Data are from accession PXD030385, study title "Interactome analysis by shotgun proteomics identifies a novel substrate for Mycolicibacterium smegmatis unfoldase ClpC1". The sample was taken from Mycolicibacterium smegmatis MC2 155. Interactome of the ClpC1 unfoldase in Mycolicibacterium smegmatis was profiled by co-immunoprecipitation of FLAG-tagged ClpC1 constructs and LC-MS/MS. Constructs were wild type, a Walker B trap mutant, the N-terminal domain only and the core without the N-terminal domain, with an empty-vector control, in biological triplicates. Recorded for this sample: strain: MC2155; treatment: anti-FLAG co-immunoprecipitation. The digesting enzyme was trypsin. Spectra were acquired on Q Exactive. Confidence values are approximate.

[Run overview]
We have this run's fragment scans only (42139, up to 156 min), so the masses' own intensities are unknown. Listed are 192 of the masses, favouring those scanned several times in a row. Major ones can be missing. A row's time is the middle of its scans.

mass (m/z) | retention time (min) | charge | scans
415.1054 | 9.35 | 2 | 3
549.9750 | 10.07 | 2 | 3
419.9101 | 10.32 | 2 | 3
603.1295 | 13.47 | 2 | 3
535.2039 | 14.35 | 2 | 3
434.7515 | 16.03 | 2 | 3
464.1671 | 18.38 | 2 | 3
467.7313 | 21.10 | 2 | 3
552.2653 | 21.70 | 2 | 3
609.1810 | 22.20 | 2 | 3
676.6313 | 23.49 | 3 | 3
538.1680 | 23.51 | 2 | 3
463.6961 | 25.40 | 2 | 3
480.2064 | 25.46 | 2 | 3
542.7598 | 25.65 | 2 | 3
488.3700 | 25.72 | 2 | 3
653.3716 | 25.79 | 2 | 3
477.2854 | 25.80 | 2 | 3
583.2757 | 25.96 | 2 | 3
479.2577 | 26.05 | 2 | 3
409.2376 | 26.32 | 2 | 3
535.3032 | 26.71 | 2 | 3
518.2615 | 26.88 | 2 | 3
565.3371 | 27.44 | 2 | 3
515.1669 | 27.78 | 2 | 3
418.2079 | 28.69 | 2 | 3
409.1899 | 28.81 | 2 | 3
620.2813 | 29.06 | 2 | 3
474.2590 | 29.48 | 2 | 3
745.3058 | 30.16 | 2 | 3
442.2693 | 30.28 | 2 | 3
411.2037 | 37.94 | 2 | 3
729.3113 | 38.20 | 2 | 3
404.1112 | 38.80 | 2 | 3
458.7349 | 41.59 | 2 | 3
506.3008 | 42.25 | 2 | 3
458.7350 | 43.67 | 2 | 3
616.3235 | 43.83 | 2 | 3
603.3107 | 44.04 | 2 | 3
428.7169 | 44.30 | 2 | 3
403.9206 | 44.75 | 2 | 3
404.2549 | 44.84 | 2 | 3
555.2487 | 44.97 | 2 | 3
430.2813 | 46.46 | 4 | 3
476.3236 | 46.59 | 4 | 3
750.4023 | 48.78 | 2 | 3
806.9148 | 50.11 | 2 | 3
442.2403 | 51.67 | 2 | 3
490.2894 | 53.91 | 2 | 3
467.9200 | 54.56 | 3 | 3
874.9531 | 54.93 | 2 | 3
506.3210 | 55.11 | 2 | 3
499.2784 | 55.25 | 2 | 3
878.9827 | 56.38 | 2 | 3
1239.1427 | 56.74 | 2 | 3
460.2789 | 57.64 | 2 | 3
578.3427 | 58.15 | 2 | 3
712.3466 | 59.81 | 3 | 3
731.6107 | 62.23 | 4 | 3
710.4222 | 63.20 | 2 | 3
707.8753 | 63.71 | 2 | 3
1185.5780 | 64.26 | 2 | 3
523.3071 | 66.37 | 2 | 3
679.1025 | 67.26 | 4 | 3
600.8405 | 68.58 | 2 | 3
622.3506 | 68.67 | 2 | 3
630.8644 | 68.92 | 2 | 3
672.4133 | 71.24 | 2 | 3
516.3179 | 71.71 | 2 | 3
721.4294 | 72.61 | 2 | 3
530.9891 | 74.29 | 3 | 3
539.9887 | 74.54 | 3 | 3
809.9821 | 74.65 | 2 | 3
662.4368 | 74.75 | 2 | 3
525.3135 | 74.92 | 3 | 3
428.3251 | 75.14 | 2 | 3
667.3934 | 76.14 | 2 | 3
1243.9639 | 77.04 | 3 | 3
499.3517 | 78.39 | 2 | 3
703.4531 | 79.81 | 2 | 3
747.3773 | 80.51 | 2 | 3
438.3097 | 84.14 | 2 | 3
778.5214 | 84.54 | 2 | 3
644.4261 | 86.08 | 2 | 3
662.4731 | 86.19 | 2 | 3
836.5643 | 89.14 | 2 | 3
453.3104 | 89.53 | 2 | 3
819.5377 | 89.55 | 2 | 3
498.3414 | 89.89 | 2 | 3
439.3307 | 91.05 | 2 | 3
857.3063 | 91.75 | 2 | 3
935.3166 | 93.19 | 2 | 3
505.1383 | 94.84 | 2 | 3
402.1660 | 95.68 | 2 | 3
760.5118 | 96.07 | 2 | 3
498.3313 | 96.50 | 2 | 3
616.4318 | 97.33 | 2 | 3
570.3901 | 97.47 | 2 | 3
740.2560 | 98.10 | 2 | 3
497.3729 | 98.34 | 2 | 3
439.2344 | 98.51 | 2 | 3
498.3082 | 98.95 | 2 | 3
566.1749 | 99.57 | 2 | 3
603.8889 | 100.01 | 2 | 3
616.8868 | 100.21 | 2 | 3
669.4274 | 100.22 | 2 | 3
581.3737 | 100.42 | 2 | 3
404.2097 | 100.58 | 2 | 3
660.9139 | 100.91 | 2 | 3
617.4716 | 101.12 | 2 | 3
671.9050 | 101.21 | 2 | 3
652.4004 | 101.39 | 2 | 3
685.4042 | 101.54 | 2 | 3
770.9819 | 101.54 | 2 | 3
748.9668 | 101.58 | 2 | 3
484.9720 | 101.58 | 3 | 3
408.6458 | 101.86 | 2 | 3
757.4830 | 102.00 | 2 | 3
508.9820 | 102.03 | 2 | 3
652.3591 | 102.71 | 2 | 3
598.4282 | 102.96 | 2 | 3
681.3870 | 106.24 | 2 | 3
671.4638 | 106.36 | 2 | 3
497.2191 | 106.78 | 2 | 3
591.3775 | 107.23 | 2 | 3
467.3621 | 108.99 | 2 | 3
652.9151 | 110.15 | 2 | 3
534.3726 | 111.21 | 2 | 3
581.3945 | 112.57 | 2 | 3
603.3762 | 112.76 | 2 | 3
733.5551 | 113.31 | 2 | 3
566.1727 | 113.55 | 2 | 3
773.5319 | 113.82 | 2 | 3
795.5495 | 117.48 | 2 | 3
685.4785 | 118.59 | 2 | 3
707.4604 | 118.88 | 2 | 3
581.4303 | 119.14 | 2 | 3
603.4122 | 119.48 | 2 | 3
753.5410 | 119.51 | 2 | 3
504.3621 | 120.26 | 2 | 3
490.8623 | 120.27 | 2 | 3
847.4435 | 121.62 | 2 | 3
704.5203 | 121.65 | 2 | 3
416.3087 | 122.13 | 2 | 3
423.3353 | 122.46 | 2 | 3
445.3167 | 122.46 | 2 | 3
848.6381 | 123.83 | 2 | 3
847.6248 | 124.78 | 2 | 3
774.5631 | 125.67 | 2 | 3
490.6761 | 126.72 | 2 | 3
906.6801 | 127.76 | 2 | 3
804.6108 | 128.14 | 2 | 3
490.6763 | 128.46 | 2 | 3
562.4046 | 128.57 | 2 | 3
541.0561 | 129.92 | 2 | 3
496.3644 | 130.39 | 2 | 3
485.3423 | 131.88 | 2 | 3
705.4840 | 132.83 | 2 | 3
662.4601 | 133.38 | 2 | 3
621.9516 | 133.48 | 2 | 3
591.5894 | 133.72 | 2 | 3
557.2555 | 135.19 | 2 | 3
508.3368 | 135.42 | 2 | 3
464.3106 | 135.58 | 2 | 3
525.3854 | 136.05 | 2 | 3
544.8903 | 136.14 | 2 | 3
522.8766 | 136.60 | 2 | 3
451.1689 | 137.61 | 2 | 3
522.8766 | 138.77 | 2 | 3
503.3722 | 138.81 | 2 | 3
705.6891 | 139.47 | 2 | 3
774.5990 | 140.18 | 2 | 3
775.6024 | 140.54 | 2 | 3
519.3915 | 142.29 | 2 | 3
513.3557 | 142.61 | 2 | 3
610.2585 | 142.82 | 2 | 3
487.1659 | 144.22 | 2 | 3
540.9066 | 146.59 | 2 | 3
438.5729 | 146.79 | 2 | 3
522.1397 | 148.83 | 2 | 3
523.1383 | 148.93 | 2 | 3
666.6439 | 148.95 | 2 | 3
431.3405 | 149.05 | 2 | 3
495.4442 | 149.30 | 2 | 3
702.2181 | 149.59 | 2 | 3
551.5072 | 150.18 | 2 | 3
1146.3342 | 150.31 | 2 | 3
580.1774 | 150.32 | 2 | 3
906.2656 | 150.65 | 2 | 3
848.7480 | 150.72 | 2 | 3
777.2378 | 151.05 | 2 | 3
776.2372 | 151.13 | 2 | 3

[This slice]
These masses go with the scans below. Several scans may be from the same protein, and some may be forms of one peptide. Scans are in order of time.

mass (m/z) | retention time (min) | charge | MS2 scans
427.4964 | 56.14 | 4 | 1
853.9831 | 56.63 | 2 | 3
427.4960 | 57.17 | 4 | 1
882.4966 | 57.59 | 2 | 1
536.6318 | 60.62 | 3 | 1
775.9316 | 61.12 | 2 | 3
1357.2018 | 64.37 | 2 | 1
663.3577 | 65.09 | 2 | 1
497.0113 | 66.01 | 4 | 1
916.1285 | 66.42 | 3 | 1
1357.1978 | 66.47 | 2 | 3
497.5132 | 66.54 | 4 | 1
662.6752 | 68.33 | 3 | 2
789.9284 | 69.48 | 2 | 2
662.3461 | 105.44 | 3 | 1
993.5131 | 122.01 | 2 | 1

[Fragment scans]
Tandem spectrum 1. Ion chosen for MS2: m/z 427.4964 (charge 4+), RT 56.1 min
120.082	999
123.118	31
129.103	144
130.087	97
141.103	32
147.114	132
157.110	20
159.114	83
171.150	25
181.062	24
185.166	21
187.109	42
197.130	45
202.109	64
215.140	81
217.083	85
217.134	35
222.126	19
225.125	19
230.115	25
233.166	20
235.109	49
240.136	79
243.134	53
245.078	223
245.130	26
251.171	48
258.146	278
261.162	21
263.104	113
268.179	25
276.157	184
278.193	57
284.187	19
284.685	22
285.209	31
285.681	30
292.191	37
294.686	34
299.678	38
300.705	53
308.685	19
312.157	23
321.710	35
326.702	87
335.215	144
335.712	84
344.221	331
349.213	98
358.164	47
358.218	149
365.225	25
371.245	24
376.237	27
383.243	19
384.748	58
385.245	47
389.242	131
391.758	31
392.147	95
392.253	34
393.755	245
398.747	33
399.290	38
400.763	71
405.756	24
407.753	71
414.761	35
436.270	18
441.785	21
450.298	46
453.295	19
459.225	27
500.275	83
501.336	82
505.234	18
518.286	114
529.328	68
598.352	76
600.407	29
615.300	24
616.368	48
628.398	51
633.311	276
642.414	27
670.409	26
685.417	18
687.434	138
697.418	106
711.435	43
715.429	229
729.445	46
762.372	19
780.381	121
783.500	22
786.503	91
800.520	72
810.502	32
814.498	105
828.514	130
Explained peaks: 120.08 (Imm-F), 258.15 (y2-H2O), 633.31 (y5), 715.43 (b6), 245.08 (internal DE), 276.16 (y2), 358.22 (b6++), 129.10 (y1-H2O), 687.43 (a6), 147.11 (y1), 389.24 (y3), 780.38 (y6), 518.29 (y4), 263.10 (internal FD), 697.42 (b6-H2O), 814.50 (b7), 349.21 (b6-H2O++), 130.09 (y1-NH3), 392.15 (internal FDE), 786.50 (a7), 217.08 (internal DE-CO), 159.11 (internal SV-CO), 500.28 (y4-H2O), 501.34 (a4), 215.14 (internal EI-CO), 598.35 (b5-H2O), 407.75 (b7++), 529.33 (b4), 243.13 (internal EI), 235.11 (internal FS), 358.16 (internal DEI), 187.11 (internal SV), 299.68 (b5-H2O++), 217.13 (internal PF-CO), 398.75 (b7-H2O++), 285.21 (b2), 245.13 (internal PF), 268.18 (b2-NH3), 615.30 (y5-H2O), 261.16 (internal LF), 233.17 (internal LF-CO), 762.37 (y6-H2O), 225.13 (internal EI-H2O), 308.69 (b5++), 505.23 (internal LFDE)
Interpretation: RKPFSVVLFDEIEK, probability 99%
Protein: ATP-dependent Clp protease ATP-binding subunit ClpC1 (clpC1, A0R574)

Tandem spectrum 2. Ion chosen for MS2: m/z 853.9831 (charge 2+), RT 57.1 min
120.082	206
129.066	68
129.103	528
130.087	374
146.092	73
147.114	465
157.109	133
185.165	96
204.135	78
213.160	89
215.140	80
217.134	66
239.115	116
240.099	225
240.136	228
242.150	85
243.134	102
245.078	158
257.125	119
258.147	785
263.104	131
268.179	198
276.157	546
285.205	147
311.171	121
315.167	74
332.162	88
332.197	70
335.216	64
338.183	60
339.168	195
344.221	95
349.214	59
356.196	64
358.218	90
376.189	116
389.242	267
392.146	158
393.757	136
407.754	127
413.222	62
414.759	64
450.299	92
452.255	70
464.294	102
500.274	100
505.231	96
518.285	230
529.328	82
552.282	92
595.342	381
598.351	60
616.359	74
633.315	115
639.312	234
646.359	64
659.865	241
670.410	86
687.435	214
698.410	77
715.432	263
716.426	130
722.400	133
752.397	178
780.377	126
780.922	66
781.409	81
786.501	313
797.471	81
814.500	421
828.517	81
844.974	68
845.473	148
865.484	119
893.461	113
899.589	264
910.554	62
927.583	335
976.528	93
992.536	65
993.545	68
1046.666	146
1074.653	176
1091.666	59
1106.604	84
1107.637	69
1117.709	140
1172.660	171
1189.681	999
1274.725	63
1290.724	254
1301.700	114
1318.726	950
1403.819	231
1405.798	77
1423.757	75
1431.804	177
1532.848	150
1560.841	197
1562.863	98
Same neutral mass as scan 1, in a different charge state. Recurring here: scan 1's b7, b7++, y1, y2, y3, y4, y5 and y6.
Explained peaks: 1189.68 (b10), 1318.73 (b11), 258.15 (y2-H2O), 276.16 (y2), 129.10 (y1-H2O), 147.11 (y1), 814.50 (b7), 595.34 (b10++), 130.09 (y1-NH3), 927.58 (b8), 786.50 (a7), 389.24 (y3), 899.59 (a8), 715.43 (b6), 1290.72 (a11), 659.87 (b11++), 1403.82 (a12), 518.29 (y4), 687.44 (a6), 120.08 (Imm-F), 268.18 (b2-NH3), 1560.84 (b13), 1431.80 (b12), 1074.65 (b9), 1172.66 (b10-NH3), 245.08 (internal DE), 392.15 (internal FDE), 1532.85 (y13-H2O), 845.47 (precursor-NH3++), 285.21 (b2), 263.10 (internal FD), 407.75 (b7++), 780.38 (y6), 376.19 (internal LFD), 633.32 (y5), 1301.70 (b11-NH3), 893.46 (y7), 464.29 (b8++), 243.13 (internal EI), 500.27 (y4-H2O), 185.17 (internal VL-CO), 505.23 (internal LFDE), 213.16 (internal VL), 332.16 (internal PFS), 529.33 (b4), 797.47 (b7-NH3), 215.14 (internal EI-CO), 698.41 (b6-NH3), 616.36 (b5), 844.97 (precursor-H2O++), 993.55 (y8 isotope), 780.92 (b13++), 992.54 (y8), 910.55 (b8-NH3), 598.35 (b5-H2O)
Interpretation: RKPFSVVLFDEIEK, probability 99%
Protein: ATP-dependent Clp protease ATP-binding subunit ClpC1 (clpC1, A0R574)

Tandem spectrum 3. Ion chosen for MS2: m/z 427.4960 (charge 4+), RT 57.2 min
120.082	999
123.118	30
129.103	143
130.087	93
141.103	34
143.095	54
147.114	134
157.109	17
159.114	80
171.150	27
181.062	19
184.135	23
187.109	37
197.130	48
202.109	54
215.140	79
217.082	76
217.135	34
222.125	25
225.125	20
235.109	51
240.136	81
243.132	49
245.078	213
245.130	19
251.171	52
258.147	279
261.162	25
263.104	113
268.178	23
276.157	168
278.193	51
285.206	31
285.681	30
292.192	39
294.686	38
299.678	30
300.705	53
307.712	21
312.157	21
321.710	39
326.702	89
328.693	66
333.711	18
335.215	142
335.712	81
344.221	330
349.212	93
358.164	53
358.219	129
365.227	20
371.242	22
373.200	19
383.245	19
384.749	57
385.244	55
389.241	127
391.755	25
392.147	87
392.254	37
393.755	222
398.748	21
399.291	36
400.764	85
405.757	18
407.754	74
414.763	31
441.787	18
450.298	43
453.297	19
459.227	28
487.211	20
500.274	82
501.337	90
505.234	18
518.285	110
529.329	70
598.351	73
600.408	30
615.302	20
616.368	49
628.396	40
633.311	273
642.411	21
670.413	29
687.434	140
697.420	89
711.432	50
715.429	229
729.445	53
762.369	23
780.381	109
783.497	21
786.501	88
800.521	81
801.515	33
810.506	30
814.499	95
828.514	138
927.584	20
Same precursor as scan 1. Recurring here: that scan's b7, b7++, y1, y2, y3, y4, y5 and y6.
Explained peaks: 120.08 (Imm-F), 258.15 (y2-H2O), 633.31 (y5), 715.43 (b6), 245.08 (internal DE), 276.16 (y2), 129.10 (y1-H2O), 687.43 (a6), 147.11 (y1), 358.22 (b6++), 389.24 (y3), 263.10 (internal FD), 518.29 (y4), 780.38 (y6), 814.50 (b7), 130.09 (y1-NH3), 349.21 (b6-H2O++), 501.34 (a4), 697.42 (b6-H2O), 786.50 (a7), 392.15 (internal FDE), 500.27 (y4-H2O), 159.11 (internal SV-CO), 217.08 (internal DE-CO), 407.75 (b7++), 598.35 (b5-H2O), 529.33 (b4), 358.16 (internal DEI), 235.11 (internal FS), 187.11 (internal SV), 217.14 (internal PF-CO), 285.21 (b2), 299.68 (b5-H2O++), 261.16 (internal LF), 268.18 (b2-NH3), 762.37 (y6-H2O), 398.75 (b7-H2O++), 927.58 (b8), 487.21 (internal DEIE), 615.30 (y5-H2O), 245.13 (internal PF), 505.23 (internal LFDE)
Interpretation: RKPFSVVLFDEIEK, probability 99%
Protein: ATP-dependent Clp protease ATP-binding subunit ClpC1 (clpC1, A0R574)

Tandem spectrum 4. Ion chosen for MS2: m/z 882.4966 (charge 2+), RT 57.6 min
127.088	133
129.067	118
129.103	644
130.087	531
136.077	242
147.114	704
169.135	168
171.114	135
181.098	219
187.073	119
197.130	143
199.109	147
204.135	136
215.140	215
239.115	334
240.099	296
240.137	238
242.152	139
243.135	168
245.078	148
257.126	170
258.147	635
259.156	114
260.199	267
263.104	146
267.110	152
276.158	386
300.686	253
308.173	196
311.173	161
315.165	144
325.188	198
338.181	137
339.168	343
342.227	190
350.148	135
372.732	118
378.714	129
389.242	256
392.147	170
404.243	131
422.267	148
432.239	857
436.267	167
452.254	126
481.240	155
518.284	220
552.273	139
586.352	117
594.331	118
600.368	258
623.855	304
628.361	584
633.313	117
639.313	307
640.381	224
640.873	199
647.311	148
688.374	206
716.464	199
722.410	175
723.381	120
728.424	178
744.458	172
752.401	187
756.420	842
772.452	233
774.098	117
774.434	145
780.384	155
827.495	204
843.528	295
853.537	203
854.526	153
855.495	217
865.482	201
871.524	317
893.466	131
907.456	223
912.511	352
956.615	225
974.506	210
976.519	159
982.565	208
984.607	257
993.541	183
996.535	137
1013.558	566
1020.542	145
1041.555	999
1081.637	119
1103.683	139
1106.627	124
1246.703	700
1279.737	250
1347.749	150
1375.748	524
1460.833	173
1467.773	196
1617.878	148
Against scan 1, the neutral mass is about 57.02 Da heavier. Recurring here: scan 1's y1, y2, y3, y4, y5 and y6. Shifted by that mass, divided by the ion's charge: that scan's b2 to 342.23, b4 to 586.35, b6 to 772.45, b7 to 871.52, b7++ to 436.27.
Explained peaks: 147.11 (y1), 1246.70 (b10), 129.10 (y1-H2O), 258.15 (y2-H2O), 130.09 (y1-NH3), 1375.75 (b11), 276.16 (y2), 871.52 (b7), 623.86 (b10++), 843.53 (a7), 984.61 (b8), 389.24 (y3), 772.45 (b6), 956.62 (a8), 518.28 (y4), 688.37 (b11++), 342.23 (b2), 744.46 (a6), 392.15 (internal FDE), 436.27 (b7++), 780.38 (y6), 1347.75 (a11), 1617.88 (b13), 893.47 (y7), 633.31 (y5), 586.35 (b4)
Interpretation: [Carbamidomethyl]-RKPFSVVLFDEIEK, probability 60%; anything else, probability 40%
Protein: ATP-dependent Clp protease ATP-binding subunit ClpC1 (clpC1, A0R574), if the peptide is right

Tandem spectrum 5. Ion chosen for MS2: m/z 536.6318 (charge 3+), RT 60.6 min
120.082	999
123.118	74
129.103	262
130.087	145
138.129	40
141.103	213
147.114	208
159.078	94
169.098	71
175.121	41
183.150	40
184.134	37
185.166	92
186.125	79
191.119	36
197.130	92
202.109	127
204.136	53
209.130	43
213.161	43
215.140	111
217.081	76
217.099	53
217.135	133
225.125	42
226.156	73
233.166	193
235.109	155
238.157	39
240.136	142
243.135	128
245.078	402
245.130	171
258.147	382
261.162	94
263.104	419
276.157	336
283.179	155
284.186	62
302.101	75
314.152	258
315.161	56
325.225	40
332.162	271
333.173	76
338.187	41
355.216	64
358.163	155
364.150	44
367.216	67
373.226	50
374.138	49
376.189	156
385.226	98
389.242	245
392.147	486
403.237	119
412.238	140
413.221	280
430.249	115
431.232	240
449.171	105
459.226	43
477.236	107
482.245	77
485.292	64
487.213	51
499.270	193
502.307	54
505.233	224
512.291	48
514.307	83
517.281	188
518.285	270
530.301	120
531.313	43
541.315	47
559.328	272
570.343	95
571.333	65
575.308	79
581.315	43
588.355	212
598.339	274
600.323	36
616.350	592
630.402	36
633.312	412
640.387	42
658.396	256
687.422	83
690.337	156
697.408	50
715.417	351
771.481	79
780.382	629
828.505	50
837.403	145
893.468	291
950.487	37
Against scan 2, the neutral mass is about 99.08 Da lighter. Recurring here: that scan's y1, y2, y3, y4, y5, y6 and y7. Shifted by that mass: that scan's b2 to 186.13 (b1 here), b4 to 430.25 (b3 here), b5 to 517.28 (b4 here), b6 to 616.35 (b5 here), b7 to 715.42 (b6 here).
Explained peaks: 120.08 (Imm-F), 780.38 (y6), 616.35 (b5), 392.15 (internal FDE), 263.10 (internal FD), 633.31 (y5), 245.08 (internal DE), 258.15 (y2-H2O), 715.42 (b6), 276.16 (y2), 893.47 (y7), 413.22 (b3-NH3), 598.34 (b5-H2O), 332.16 (internal PFS), 518.29 (y4), 129.10 (y1-H2O), 314.15 (internal PFS-H2O), 389.24 (y3), 431.23 (internal PFSV), 505.23 (internal LFDE), 588.36 (a5), 147.11 (y1), 233.17 (internal LF-CO), 499.27 (b4-H2O), 517.28 (b4), 245.13 (internal PF), 376.19 (internal LFD), 235.11 (internal FS), 358.16 (internal DEI), 283.18 (b2), 130.09 (y1-NH3), 412.24 (b3-H2O), 217.14 (internal PF-CO), 243.14 (internal EI), 530.30 (internal PFSVV), 430.25 (b3), 215.14 (internal EI-CO), 261.16 (internal LF), 185.17 (internal VL-CO), 687.42 (a6), 186.13 (b1), 217.10 (internal FS-H2O), 697.41 (b6-H2O), 828.51 (b7), 374.14 (internal FDE-H2O), 581.32 (y10-NH3++), 213.16 (internal VL), 225.13 (internal EI-H2O)
Interpretation: [Carbamidomethyl]-KPFSVVLFDEIEK, probability 90%
Protein: ATP-dependent Clp protease ATP-binding subunit ClpC1 (clpC1, A0R574)

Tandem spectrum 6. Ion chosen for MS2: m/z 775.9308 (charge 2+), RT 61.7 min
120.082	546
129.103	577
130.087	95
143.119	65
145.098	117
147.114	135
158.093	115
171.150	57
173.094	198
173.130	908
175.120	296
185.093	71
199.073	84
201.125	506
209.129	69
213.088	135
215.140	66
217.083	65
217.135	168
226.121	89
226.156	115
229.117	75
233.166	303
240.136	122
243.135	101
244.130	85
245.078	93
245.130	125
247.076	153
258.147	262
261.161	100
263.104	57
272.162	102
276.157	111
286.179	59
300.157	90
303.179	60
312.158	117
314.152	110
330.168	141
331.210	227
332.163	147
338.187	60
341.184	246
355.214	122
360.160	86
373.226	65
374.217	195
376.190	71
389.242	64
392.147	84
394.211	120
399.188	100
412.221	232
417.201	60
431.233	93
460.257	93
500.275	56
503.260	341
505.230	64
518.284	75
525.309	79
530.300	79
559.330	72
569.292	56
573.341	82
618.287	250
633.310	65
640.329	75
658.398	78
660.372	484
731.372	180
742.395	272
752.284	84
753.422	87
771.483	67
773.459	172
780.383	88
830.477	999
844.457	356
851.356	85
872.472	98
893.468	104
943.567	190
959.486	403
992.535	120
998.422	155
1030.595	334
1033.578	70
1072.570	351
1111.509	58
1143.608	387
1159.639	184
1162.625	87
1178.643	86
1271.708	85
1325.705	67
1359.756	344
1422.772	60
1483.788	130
Against scan 5, this peptide measures about 57.03 Da lighter. The peaks in common include scan 5's y1, y2, y3, y4, y5, y6 and y7. Shifted by that mass: that scan's b2 to 226.16, b3 to 373.23, b4 to 460.26, b5 to 559.33, b6 to 658.40.
Explained peaks: 129.10 (y1-H2O), 120.08 (Imm-F), 258.15 (y2-H2O), 147.11 (y1), 355.21 (b3-H2O), 992.54 (y8), 226.16 (b2), 276.16 (y2), 893.47 (y7), 130.09 (y1-NH3), 460.26 (b4), 780.38 (y6), 1162.63 (b10), 1178.64 (y10), 658.40 (b6), 518.28 (y4), 559.33 (b5), 1033.58 (b9), 209.13 (b2-NH3), 771.48 (b7), 1325.71 (y11), 633.31 (y5), 373.23 (b3), 389.24 (y3), 1422.77 (y12), 500.28 (y4-H2O)
Interpretation: KPFSVVLFDEIEK, probability 99%
Protein: ATP-dependent Clp protease ATP-binding subunit ClpC1 (clpC1, A0R574)

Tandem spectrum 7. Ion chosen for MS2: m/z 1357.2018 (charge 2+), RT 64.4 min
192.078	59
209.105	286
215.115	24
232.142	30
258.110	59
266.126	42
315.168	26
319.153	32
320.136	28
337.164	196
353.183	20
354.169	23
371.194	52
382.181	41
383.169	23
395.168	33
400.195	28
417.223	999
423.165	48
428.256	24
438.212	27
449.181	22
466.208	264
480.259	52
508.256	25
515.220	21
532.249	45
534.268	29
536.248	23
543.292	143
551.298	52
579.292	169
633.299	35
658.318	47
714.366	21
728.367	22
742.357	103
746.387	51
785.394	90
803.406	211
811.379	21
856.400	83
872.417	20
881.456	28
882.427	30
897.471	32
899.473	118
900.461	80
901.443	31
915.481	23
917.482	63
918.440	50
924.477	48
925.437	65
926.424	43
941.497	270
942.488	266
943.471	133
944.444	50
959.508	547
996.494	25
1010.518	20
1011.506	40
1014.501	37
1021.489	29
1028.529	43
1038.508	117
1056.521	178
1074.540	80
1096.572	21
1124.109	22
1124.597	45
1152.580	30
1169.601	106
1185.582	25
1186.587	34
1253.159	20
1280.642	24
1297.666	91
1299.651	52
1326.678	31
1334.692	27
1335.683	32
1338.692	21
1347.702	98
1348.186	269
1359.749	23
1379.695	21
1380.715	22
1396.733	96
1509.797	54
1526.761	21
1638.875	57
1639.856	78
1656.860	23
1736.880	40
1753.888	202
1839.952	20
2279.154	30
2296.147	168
Explained peaks: 417.22 (y4), 959.51 (y9), 209.11 (b2), 941.50 (y9-H2O), 1348.19 (precursor-NH3++), 942.49 (y9-NH3), 466.21 (b4), 1753.89 (b15), 337.16 (b3), 1056.52 (b9), 579.29 (b5), 1038.51 (b9-H2O), 1169.60 (b10), 742.36 (b6), 1347.70 (precursor-H2O++), 1396.73 (b12), 1297.67 (b11), 856.40 (b7), 1074.54 (y10), 1639.86 (y15-NH3), 258.11 (internal QE), 1638.88 (b14), 551.30 (a5), 371.19 (internal QEI), 1299.65 (y12-NH3), 746.39 (y7), 532.25 (y5), 1028.53 (a9), 266.13 (internal HQ), 633.30 (y6), 395.17 (internal HQE), 319.15 (b3-H2O), 1152.58 (b10-NH3), 2279.15 (b20-NH3), 232.14 (y2), 400.20 (y4-NH3), 320.14 (b3-NH3), 438.21 (a4), 315.17 (internal NSL), 508.26 (internal HQEI), 215.12 (y2-NH3), 428.26 (internal NSLL), 1280.64 (b11-NH3), 449.18 (b4-NH3), 728.37 (y7-H2O), 1379.70 (b12-NH3), 515.22 (y5-NH3), 714.37 (a6), 1526.76 (y14-NH3), 1839.95 (y17-NH3), 353.18 (internal QEI-H2O)
Interpretation: AHQEIYNSLLQVLEDGRLTDGQGR as its M+1 isotope, probability 99%
Protein: ATP-dependent Clp protease ATP-binding subunit ClpC1 (clpC1, A0R574)

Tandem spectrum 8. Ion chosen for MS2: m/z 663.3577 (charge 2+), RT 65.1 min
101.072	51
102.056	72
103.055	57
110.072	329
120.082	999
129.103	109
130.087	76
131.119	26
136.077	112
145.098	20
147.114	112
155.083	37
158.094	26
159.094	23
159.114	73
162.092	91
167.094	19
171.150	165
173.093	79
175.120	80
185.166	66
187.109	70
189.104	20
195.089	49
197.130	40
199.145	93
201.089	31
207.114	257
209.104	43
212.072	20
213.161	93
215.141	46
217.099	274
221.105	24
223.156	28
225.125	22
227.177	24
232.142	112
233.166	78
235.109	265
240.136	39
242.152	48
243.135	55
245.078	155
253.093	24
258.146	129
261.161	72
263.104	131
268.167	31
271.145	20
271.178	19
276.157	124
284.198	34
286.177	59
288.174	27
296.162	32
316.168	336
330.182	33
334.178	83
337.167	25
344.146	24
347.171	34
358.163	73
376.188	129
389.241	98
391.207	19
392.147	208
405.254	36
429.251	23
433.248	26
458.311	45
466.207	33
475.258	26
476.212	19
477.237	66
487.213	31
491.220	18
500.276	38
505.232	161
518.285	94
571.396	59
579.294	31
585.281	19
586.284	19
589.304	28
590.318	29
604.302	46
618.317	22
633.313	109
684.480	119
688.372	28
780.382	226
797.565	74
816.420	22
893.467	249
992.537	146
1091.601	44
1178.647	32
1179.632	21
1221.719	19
Compared with scan 6, this peptide measures about 225.15 Da lighter. The peaks in common include that scan's y2, y3, y4, y5, y6, y7, y8 and y10. Shifted by that mass: scan 6's b4 to 235.11 (b2 here), b5 to 334.18 (b3 here), b6 to 433.25 (b4 here).
Explained peaks: 120.08 (Imm-F), 316.17 (b3-H2O), 217.10 (b2-H2O), 235.11 (b2), 207.11 (a2), 893.47 (y7), 780.38 (y6), 392.15 (internal FDE), 171.15 (internal VV-CO), 505.23 (internal LFDE), 245.08 (internal DE), 992.54 (y8), 263.10 (internal FD), 376.19 (internal LFD), 258.15 (y2-H2O), 276.16 (y2), 147.11 (y1), 633.31 (y5), 129.10 (y1-H2O), 389.24 (y3), 518.29 (y4), 199.15 (internal VV), 213.16 (internal VL), 334.18 (b3), 233.17 (internal LF-CO), 130.09 (y1-NH3), 159.11 (internal SV-CO), 358.16 (internal DEI), 261.16 (internal LF), 102.06 (Imm-E), 187.11 (internal SV), 185.17 (internal VL-CO), 286.18 (internal SVV), 243.14 (internal EI), 215.14 (internal EI-CO), 1091.60 (y9), 500.28 (y4-H2O), 405.25 (a4), 1178.65 (y10), 268.17 (internal SVV-H2O), 475.26 (internal VLFD), 433.25 (b4), 225.13 (internal EI-H2O)
Interpretation: FSVVLFDEIEK, probability 99%
Protein: ATP-dependent Clp protease ATP-binding subunit ClpC1 (clpC1, A0R574)

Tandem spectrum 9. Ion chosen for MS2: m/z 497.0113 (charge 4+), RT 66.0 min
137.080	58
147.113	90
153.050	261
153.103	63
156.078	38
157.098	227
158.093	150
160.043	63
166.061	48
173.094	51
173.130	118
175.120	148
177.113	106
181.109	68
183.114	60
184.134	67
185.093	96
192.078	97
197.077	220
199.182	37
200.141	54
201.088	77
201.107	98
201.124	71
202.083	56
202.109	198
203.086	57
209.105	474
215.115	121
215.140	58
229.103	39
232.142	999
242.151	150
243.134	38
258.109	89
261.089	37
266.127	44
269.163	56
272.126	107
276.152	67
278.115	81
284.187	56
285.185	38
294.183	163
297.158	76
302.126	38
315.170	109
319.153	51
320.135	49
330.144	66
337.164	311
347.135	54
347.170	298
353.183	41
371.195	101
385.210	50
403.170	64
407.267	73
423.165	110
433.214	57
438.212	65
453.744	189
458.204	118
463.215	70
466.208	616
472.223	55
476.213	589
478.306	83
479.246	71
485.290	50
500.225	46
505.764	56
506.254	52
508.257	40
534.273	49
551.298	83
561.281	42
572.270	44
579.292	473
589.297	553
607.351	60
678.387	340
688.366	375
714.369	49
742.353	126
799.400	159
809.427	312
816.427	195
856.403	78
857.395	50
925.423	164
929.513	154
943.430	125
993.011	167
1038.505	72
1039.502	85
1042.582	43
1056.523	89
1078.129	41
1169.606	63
Explained peaks: 232.14 (y2), 466.21 (b4), 476.21 (y4), 589.30 (y5), 209.11 (b2), 579.29 (b5), 688.37 (y6), 337.16 (b3), 347.17 (y3), 816.43 (y7), 993.01 (precursor++), 925.42 (b8-H2O), 799.40 (y7-NH3), 929.51 (y8), 242.15 (internal LQ), 158.09 (y1-NH3), 175.12 (y1), 742.35 (b6), 943.43 (b8), 215.12 (y2-NH3), 458.20 (y4-H2O), 173.13 (internal SL-CO), 315.17 (internal NSL), 371.20 (internal QEI), 258.11 (internal QE), 1056.52 (b9), 1039.50 (b9-NH3), 551.30 (a5), 278.12 (internal YN), 856.40 (b7), 297.16 (internal NSL-H2O), 1038.51 (b9-H2O), 201.12 (internal SL), 463.22 (b8-H2O++), 181.11 (a2), 330.14 (y3-NH3), 438.21 (a4), 1169.61 (b10), 183.11 (internal SL-H2O), 215.14 (internal EI-CO), 202.08 (internal NS), 472.22 (b8++), 319.15 (b3-H2O), 320.14 (b3-NH3), 266.13 (internal HQ), 572.27 (y5-NH3), 561.28 (b5-H2O), 353.18 (internal QEI-H2O), 508.26 (internal HQEI), 243.13 (internal EI)
Interpretation: AHQEIYNSLLQVLEDGR, probability 99%
Protein: ATP-dependent Clp protease ATP-binding subunit ClpC1 (clpC1, A0R574)

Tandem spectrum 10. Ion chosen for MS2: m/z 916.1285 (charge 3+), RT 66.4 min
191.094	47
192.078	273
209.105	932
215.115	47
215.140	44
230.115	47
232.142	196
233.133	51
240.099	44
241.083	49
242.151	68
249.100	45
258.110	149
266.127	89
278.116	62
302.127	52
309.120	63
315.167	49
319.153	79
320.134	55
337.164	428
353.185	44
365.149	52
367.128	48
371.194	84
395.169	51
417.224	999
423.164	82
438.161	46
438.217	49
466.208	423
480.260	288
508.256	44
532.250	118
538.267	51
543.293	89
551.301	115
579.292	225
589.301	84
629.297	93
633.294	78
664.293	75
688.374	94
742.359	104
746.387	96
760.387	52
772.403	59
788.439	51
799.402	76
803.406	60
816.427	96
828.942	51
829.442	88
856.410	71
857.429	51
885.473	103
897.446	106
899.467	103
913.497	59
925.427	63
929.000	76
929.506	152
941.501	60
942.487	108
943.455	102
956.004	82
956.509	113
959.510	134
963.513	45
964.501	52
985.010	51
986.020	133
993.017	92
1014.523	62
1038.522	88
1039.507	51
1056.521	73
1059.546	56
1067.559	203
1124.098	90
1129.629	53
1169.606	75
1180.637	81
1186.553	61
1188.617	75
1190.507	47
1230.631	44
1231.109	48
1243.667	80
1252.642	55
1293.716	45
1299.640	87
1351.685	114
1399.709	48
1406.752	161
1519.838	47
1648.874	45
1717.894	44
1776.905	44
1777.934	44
Relative to scan 9, the neutral mass is about 761.35 Da heavier. The peaks in common include scan 9's y2, y5, y6, y7 and y8.
Explained peaks: 232.14 (y2), 1406.75 (y12), 929.51 (y8), 816.43 (y7), 688.37 (y6), 993.02 (y17++), 589.30 (y5), 1243.67 (y11), 799.40 (y7-NH3), 1169.61 (y20-NH3++), 1129.63 (y10), 215.12 (y2-NH3), 1519.84 (y13), 1648.87 (y14), 1776.91 (y15)
Interpretation: FDEIEKAHQEIYNSLLQVLEDGR, probability 90%
Protein: ATP-dependent Clp protease ATP-binding subunit ClpC1 (clpC1, A0R574)

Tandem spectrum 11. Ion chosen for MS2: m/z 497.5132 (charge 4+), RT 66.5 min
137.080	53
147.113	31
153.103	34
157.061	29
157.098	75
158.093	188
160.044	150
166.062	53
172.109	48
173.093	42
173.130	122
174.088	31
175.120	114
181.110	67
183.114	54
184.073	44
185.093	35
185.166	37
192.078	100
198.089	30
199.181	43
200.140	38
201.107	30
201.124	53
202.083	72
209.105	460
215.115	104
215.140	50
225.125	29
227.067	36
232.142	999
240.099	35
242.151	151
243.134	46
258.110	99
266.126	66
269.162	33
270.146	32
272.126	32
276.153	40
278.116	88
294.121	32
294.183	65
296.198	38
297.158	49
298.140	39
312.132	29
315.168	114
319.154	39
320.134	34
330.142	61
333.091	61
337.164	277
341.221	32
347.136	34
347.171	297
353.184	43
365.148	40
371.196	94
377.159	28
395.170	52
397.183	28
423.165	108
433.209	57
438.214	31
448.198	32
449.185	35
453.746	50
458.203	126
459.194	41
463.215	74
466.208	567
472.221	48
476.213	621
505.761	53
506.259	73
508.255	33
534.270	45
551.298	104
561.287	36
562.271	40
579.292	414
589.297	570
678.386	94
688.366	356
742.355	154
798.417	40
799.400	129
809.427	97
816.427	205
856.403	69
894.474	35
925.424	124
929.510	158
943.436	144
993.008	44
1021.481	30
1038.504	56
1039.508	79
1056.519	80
Explained peaks: 232.14 (y2), 476.21 (y4), 589.30 (y5), 466.21 (b4), 209.11 (b2), 579.29 (b5), 688.37 (y6), 347.17 (y3), 337.16 (b3), 816.43 (y7), 158.09 (y1-NH3), 929.51 (y8), 742.36 (b6), 242.15 (internal LQ), 943.44 (b8), 799.40 (y7-NH3), 458.20 (y4-H2O), 925.42 (b8-H2O), 173.13 (internal SL-CO), 175.12 (y1), 315.17 (internal NSL), 551.30 (a5), 215.12 (y2-NH3), 258.11 (internal QE), 371.20 (internal QEI), 278.12 (internal YN), 1056.52 (b9), 1039.51 (b9-H2O isotope), 463.22 (b8-H2O++), 202.08 (internal NS), 856.40 (b7), 181.11 (a2), 266.13 (internal HQ), 330.14 (y3-NH3), 1038.50 (b9-H2O), 183.11 (internal SL-H2O), 201.12 (internal SL), 395.17 (internal HQE), 215.14 (internal EI-CO), 297.16 (internal NSL-H2O), 472.22 (b8++), 243.13 (internal EI), 184.07 (internal NS-H2O), 993.01 (precursor++), 353.18 (internal QEI-H2O), 365.15 (internal YNS), 798.42 (y7-H2O), 562.27 (b5-NH3), 319.15 (b3-H2O), 561.29 (b5-H2O), 449.19 (b4-NH3), 240.10 (internal QE-H2O), 347.14 (internal YNS-H2O), 320.13 (b3-NH3), 508.26 (internal HQEI), 448.20 (b4-H2O), 341.22 (internal LQV), 438.21 (a4), 174.09 (y3++), 225.13 (internal EI-H2O), 377.16 (internal HQE-H2O)
Interpretation: AHQEIYNSLLQVLEDGR as its M+2 isotope, probability 99%
Protein: ATP-dependent Clp protease ATP-binding subunit ClpC1 (clpC1, A0R574)

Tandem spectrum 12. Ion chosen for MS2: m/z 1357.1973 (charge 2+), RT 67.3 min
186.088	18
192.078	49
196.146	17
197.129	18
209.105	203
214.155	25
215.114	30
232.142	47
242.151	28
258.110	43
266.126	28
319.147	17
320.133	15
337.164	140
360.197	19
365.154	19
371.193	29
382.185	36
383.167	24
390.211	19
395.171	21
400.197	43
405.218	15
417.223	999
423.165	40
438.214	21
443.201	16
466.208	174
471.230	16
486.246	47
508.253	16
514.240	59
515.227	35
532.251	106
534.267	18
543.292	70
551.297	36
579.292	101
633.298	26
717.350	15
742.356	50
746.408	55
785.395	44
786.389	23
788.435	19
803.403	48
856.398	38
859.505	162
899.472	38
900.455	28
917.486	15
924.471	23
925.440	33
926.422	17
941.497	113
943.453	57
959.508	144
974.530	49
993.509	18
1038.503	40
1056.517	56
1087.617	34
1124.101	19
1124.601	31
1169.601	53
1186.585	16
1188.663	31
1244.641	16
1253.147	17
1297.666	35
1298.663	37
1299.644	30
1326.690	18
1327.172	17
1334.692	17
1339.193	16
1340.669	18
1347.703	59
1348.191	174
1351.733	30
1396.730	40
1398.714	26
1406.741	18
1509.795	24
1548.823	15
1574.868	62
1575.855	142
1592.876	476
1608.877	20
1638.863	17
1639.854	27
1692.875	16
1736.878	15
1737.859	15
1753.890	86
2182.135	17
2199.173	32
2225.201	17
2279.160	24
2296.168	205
Explained peaks: 417.22 (y4), 2296.17 (b20), 209.11 (b2), 1348.19 (precursor-NH3++), 466.21 (b4), 959.51 (y9), 337.16 (b3), 941.50 (y9-H2O), 532.25 (y5), 579.29 (b5), 1753.89 (b15), 514.24 (y5-H2O), 1347.70 (precursor-H2O++), 1056.52 (b9), 746.41 (b13-H2O++), 1169.60 (b10), 742.36 (b6), 232.14 (y2), 258.11 (internal QE), 400.20 (y4-NH3), 1038.50 (b9-H2O), 1396.73 (b12), 856.40 (b7), 1298.66 (y12-H2O), 551.30 (a5), 515.23 (y5-NH3), 1297.67 (b11), 1124.60 (y20++ isotope), 1299.64 (y12-NH3), 215.11 (y2-NH3), 371.19 (internal QEI), 242.15 (internal LQ), 266.13 (internal HQ), 1639.85 (y15-NH3), 633.30 (y6), 1398.71 (y13-NH3), 214.16 (internal LQ-CO), 2279.16 (b20-NH3), 438.21 (a4), 395.17 (internal HQE), 360.20 (y3), 1124.10 (y20++), 186.09 (internal GQ), 1638.86 (b14), 508.25 (internal HQEI), 320.13 (b3-NH3)
Interpretation: AHQEIYNSLLQVLEDGRLTDGQGR as its M+1 isotope, probability 98%
Protein: ATP-dependent Clp protease ATP-binding subunit ClpC1 (clpC1, A0R574)

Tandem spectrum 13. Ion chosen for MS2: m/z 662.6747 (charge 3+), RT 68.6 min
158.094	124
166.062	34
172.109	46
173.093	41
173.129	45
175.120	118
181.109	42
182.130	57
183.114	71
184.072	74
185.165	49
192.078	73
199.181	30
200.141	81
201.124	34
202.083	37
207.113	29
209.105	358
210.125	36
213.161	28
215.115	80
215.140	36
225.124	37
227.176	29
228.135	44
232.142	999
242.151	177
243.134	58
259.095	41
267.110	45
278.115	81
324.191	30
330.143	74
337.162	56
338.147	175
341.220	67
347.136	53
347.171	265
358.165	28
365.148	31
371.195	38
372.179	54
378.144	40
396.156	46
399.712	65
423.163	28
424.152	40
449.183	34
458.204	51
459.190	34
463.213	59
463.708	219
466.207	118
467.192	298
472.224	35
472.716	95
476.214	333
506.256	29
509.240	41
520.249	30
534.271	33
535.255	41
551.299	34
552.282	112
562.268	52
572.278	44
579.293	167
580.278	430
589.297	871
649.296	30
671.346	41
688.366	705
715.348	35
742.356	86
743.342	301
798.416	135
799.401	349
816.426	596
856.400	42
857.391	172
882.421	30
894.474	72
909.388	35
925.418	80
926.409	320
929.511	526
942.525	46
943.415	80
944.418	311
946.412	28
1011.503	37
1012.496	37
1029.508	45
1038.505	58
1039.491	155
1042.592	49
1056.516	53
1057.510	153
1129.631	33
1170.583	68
Against scan 9, the neutral mass is about 0.99 Da heavier. The peaks in common include that scan's y1, y2, y3, y4, y5, y6, y7 and y8. Moved by the same mass: scan 9's b3 to 338.15, b4 to 467.19, b5 to 580.28, b6 to 743.34, b7 to 857.39.
Explained peaks: 232.14 (y2), 589.30 (y5), 688.37 (y6), 816.43 (y7), 929.51 (y8), 580.28 (b5), 209.11 (b2), 799.40 (y7-NH3), 476.21 (y4), 926.41 (b8-H2O), 944.42 (b8), 743.34 (b6), 467.19 (b4), 347.17 (y3), 463.71 (b8-H2O++), 242.15 (internal LQ), 338.15 (b3), 857.39 (b7), 1039.49 (b9-H2O), 1057.51 (b9), 798.42 (y7-H2O), 158.09 (y1-NH3), 175.12 (y1), 552.28 (a5), 472.72 (b8++), 200.14 (internal QV-CO), 278.12 (internal YN), 215.12 (y2-NH3), 330.14 (y3-NH3), 184.07 (internal NS-H2O), 183.11 (internal SL-H2O), 1170.58 (b10), 341.22 (internal LQV), 399.71 (y7-H2O++), 243.13 (internal EI), 372.18 (b6++), 347.14 (internal YNS-H2O), 562.27 (b5-H2O), 458.20 (y4-H2O), 1042.59 (y9), 185.17 (internal VL-CO), 396.16 (internal HQ[Deamidated]E), 173.13 (internal SL-CO), 1029.51 (a9), 267.11 (internal HQ[Deamidated]), 228.14 (internal QV), 572.28 (y5-NH3), 181.11 (a2), 671.35 (y6-NH3), 259.10 (internal Q[Deamidated]E), 509.24 (internal HQ[Deamidated]EI), 378.14 (internal HQ[Deamidated]E-H2O), 202.08 (internal NS), 225.12 (internal EI-H2O), 215.14 (internal EI-CO), 715.35 (a6), 201.12 (internal SL), 449.18 (b4-H2O), 459.19 (y4-NH3), 1129.63 (y10), 365.15 (internal YNS), 199.18 (internal LL-CO), 520.25 (b9-H2O++), 227.18 (internal LL), 213.16 (internal VL), 358.17 (internal LED)
Interpretation: AHQ[Deamidated]EIYNSLLQVLEDGR, probability 90%; AHQEIYN[Deamidated]SLLQVLEDGR, probability 5%
Protein: ATP-dependent Clp protease ATP-binding subunit ClpC1 (clpC1, A0R574)

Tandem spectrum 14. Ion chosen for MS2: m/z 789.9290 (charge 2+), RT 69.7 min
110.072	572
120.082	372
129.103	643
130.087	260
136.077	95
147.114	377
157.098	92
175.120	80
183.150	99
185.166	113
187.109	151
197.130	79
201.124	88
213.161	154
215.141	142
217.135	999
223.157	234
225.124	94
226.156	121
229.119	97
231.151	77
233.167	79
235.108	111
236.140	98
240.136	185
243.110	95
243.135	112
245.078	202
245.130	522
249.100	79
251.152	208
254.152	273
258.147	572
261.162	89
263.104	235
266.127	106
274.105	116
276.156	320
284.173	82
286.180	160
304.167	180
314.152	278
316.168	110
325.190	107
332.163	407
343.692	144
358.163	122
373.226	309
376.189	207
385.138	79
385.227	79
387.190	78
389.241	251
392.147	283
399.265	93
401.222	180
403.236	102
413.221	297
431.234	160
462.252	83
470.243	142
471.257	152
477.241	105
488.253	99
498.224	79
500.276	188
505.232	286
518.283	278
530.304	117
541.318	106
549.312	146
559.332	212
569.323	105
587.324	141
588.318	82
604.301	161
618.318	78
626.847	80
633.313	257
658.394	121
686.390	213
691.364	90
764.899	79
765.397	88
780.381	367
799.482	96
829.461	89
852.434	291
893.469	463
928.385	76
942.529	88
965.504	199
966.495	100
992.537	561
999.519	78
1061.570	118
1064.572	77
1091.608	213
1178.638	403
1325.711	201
Against scan 6, the neutral mass is about 28.00 Da heavier. Recurring here: that scan's y3, y4, y5, y6, y7, y8, y10 and y11. Moved by the same mass: scan 6's b2 to 254.15, b3 to 401.22, b4 to 488.25, b5 to 587.32, b6 to 686.39.
Explained peaks: 217.14 (internal PF-CO), 129.10 (a1), 258.15 (y2-H2O), 992.54 (y8), 245.13 (internal PF), 893.47 (y7), 332.16 (internal PFS), 1178.64 (y10), 147.11 (y1), 120.08 (Imm-F), 780.38 (y6), 276.16 (y2), 373.23 (a3), 505.23 (internal LFDE), 392.15 (internal FDE), 314.15 (internal PFS-H2O), 518.28 (y4), 254.15 (b2), 130.09 (y1-NH3), 633.31 (y5), 389.24 (y3), 263.10 (internal FD), 1091.61 (y9), 686.39 (b6), 376.19 (internal LFD), 245.08 (internal DE), 1325.71 (y11), 500.28 (y4-H2O), 401.22 (b3), 286.18 (internal SVV), 431.23 (internal PFSV), 213.16 (internal VL), 187.11 (internal SV), 470.24 (b4-H2O), 215.14 (internal EI-CO), 587.32 (b5), 358.16 (internal DEI), 226.16 (a2), 658.39 (a6), 1061.57 (b9), 530.30 (internal PFSVV), 185.17 (internal VL-CO), 243.14 (internal EI), 235.11 (internal FS), 488.25 (b4), 236.14 (b2-H2O), 799.48 (b7), 225.12 (internal EI-H2O), 399.27 (internal SVVL), 157.10 (b1), 261.16 (internal LF), 233.17 (internal LF-CO)
Interpretation: [Formyl]-KPFSVVLFDEIEK, probability 80%; K[Formyl]PFSVVLFDEIEK, probability 5%; anything else, probability 15%
Protein: ATP-dependent Clp protease ATP-binding subunit ClpC1 (clpC1, A0R574)

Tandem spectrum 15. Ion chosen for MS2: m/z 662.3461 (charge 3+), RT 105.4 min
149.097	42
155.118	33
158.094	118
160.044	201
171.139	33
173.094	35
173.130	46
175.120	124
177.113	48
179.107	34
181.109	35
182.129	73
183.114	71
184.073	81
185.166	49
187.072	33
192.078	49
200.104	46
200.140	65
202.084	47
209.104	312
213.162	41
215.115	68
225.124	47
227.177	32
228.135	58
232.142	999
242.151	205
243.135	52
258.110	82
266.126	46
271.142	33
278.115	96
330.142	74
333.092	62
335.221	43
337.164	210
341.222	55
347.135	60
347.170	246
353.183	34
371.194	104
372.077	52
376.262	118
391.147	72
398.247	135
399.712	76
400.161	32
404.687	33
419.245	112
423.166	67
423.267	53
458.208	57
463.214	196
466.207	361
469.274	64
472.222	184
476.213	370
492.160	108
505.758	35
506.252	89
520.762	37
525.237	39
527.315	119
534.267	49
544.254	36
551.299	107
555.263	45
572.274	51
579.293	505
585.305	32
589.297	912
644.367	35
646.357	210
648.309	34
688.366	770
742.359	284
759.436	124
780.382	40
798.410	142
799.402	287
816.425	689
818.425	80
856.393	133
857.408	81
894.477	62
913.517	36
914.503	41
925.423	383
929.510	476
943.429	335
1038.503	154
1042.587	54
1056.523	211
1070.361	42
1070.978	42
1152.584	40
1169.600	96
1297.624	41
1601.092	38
The same neutral mass as scan 9, in a different charge state, but 39 min later. Shared peaks include scan 9's y1, y2, y3, y4, y5, y6, y7 and y8.
Explained peaks: 232.14 (y2), 589.30 (y5), 688.37 (y6), 816.43 (y7), 579.29 (b5), 929.51 (y8), 925.42 (b8-H2O), 476.21 (y4), 466.21 (b4), 943.43 (b8), 209.10 (b2), 799.40 (y7-NH3), 742.36 (b6), 347.17 (y3), 1056.52 (b9), 337.16 (b3), 242.15 (internal LQ), 463.21 (b8-H2O++), 472.22 (b8++), 1038.50 (b9-H2O), 798.41 (y7-H2O), 856.39 (b7), 175.12 (y1), 158.09 (y1-NH3), 551.30 (a5), 371.19 (internal QEI), 278.12 (internal YN), 1169.60 (b10), 258.11 (internal QE), 184.07 (internal NS-H2O), 399.71 (y7-H2O++), 330.14 (y3-NH3), 215.12 (y2-NH3), 200.14 (internal QV-CO), 228.14 (internal QV), 341.22 (internal LQV), 1042.59 (y9), 243.14 (internal EI), 572.27 (y5-NH3), 185.17 (internal VL-CO), 225.12 (internal EI-H2O), 202.08 (internal NS), 266.13 (internal HQ), 213.16 (internal VL), 1152.58 (b10-NH3), 181.11 (a2), 353.18 (internal QEI-H2O), 227.18 (internal LL), 585.31 (b10++)
Interpretation: AHQEIYNSLLQVLEDGR, probability 99%
Protein: ATP-dependent Clp protease ATP-binding subunit ClpC1 (clpC1, A0R574)

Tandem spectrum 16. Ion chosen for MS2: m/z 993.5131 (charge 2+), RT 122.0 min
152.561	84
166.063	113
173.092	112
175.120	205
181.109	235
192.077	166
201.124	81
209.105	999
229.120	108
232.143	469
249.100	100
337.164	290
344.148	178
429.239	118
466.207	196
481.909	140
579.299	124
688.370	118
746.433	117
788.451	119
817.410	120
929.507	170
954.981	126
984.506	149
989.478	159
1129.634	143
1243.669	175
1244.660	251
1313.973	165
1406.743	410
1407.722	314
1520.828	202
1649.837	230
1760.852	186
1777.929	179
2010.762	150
The same neutral mass as scan 13, at another charge, but 53 min later. A modification may sit on another residue here, which would move the fragments between the two sites. Recurring here: scan 13's b2, y1, y2, y6, y8 and y10.
Explained peaks: 209.11 (b2), 232.14 (y2), 1407.72 (y12), 337.16 (b3), 1244.66 (y11), 181.11 (a2), 1649.84 (y14), 175.12 (y1), 466.21 (b4), 1777.93 (y15), 929.51 (y8), 984.51 (precursor-H2O++), 1129.63 (y10), 579.30 (b5), 688.37 (y6), 429.24 (internal N[Deamidated]SLL), 201.12 (internal SL)
Interpretation: AHQEIYN[Deamidated]SLLQVLEDGR, probability 80%; AHQEIYNSLLQVLEDGR as its M+1 isotope, probability 5%; anything else, probability 15%
Protein: ATP-dependent Clp protease ATP-binding subunit ClpC1 (clpC1, A0R574)

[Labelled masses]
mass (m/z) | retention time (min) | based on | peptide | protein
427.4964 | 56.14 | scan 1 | RKPFSVVLFDEIEK | clpC1
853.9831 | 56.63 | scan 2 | RKPFSVVLFDEIEK | clpC1
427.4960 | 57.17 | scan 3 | RKPFSVVLFDEIEK | clpC1
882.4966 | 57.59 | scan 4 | [Carbamidomethyl]-RKPFSVVLFDEIEK (uncertain) | clpC1, if the peptide is right
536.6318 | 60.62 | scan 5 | [Carbamidomethyl]-KPFSVVLFDEIEK | clpC1
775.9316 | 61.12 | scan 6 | KPFSVVLFDEIEK | clpC1
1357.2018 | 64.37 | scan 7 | AHQEIYNSLLQVLEDGRLTDGQGR as its M+1 isotope | clpC1
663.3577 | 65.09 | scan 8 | FSVVLFDEIEK | clpC1
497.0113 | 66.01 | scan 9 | AHQEIYNSLLQVLEDGR | clpC1
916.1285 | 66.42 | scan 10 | FDEIEKAHQEIYNSLLQVLEDGR | clpC1
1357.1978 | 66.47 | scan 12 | AHQEIYNSLLQVLEDGRLTDGQGR as its M+1 isotope | clpC1
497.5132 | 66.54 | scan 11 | AHQEIYNSLLQVLEDGR as its M+2 isotope | clpC1
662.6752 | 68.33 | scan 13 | AHQ[Deamidated]EIYNSLLQVLEDGR (site uncertain) | clpC1
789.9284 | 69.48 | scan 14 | [Formyl]-KPFSVVLFDEIEK (site uncertain) | clpC1
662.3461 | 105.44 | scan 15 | AHQEIYNSLLQVLEDGR | clpC1
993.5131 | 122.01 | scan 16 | AHQEIYN[Deamidated]SLLQVLEDGR (uncertain) | clpC1

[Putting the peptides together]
- Scans 1, 2, 3, 5, 6, 7, 8, 9, 10, 11, 12, 13, 14, 15 and 16: 6 peptides of ATP-dependent Clp protease ATP-binding subunit ClpC1 (clpC1, A0R574). These scans cover residues 616-653 of its 848 residues. Scan 4 may belong here too.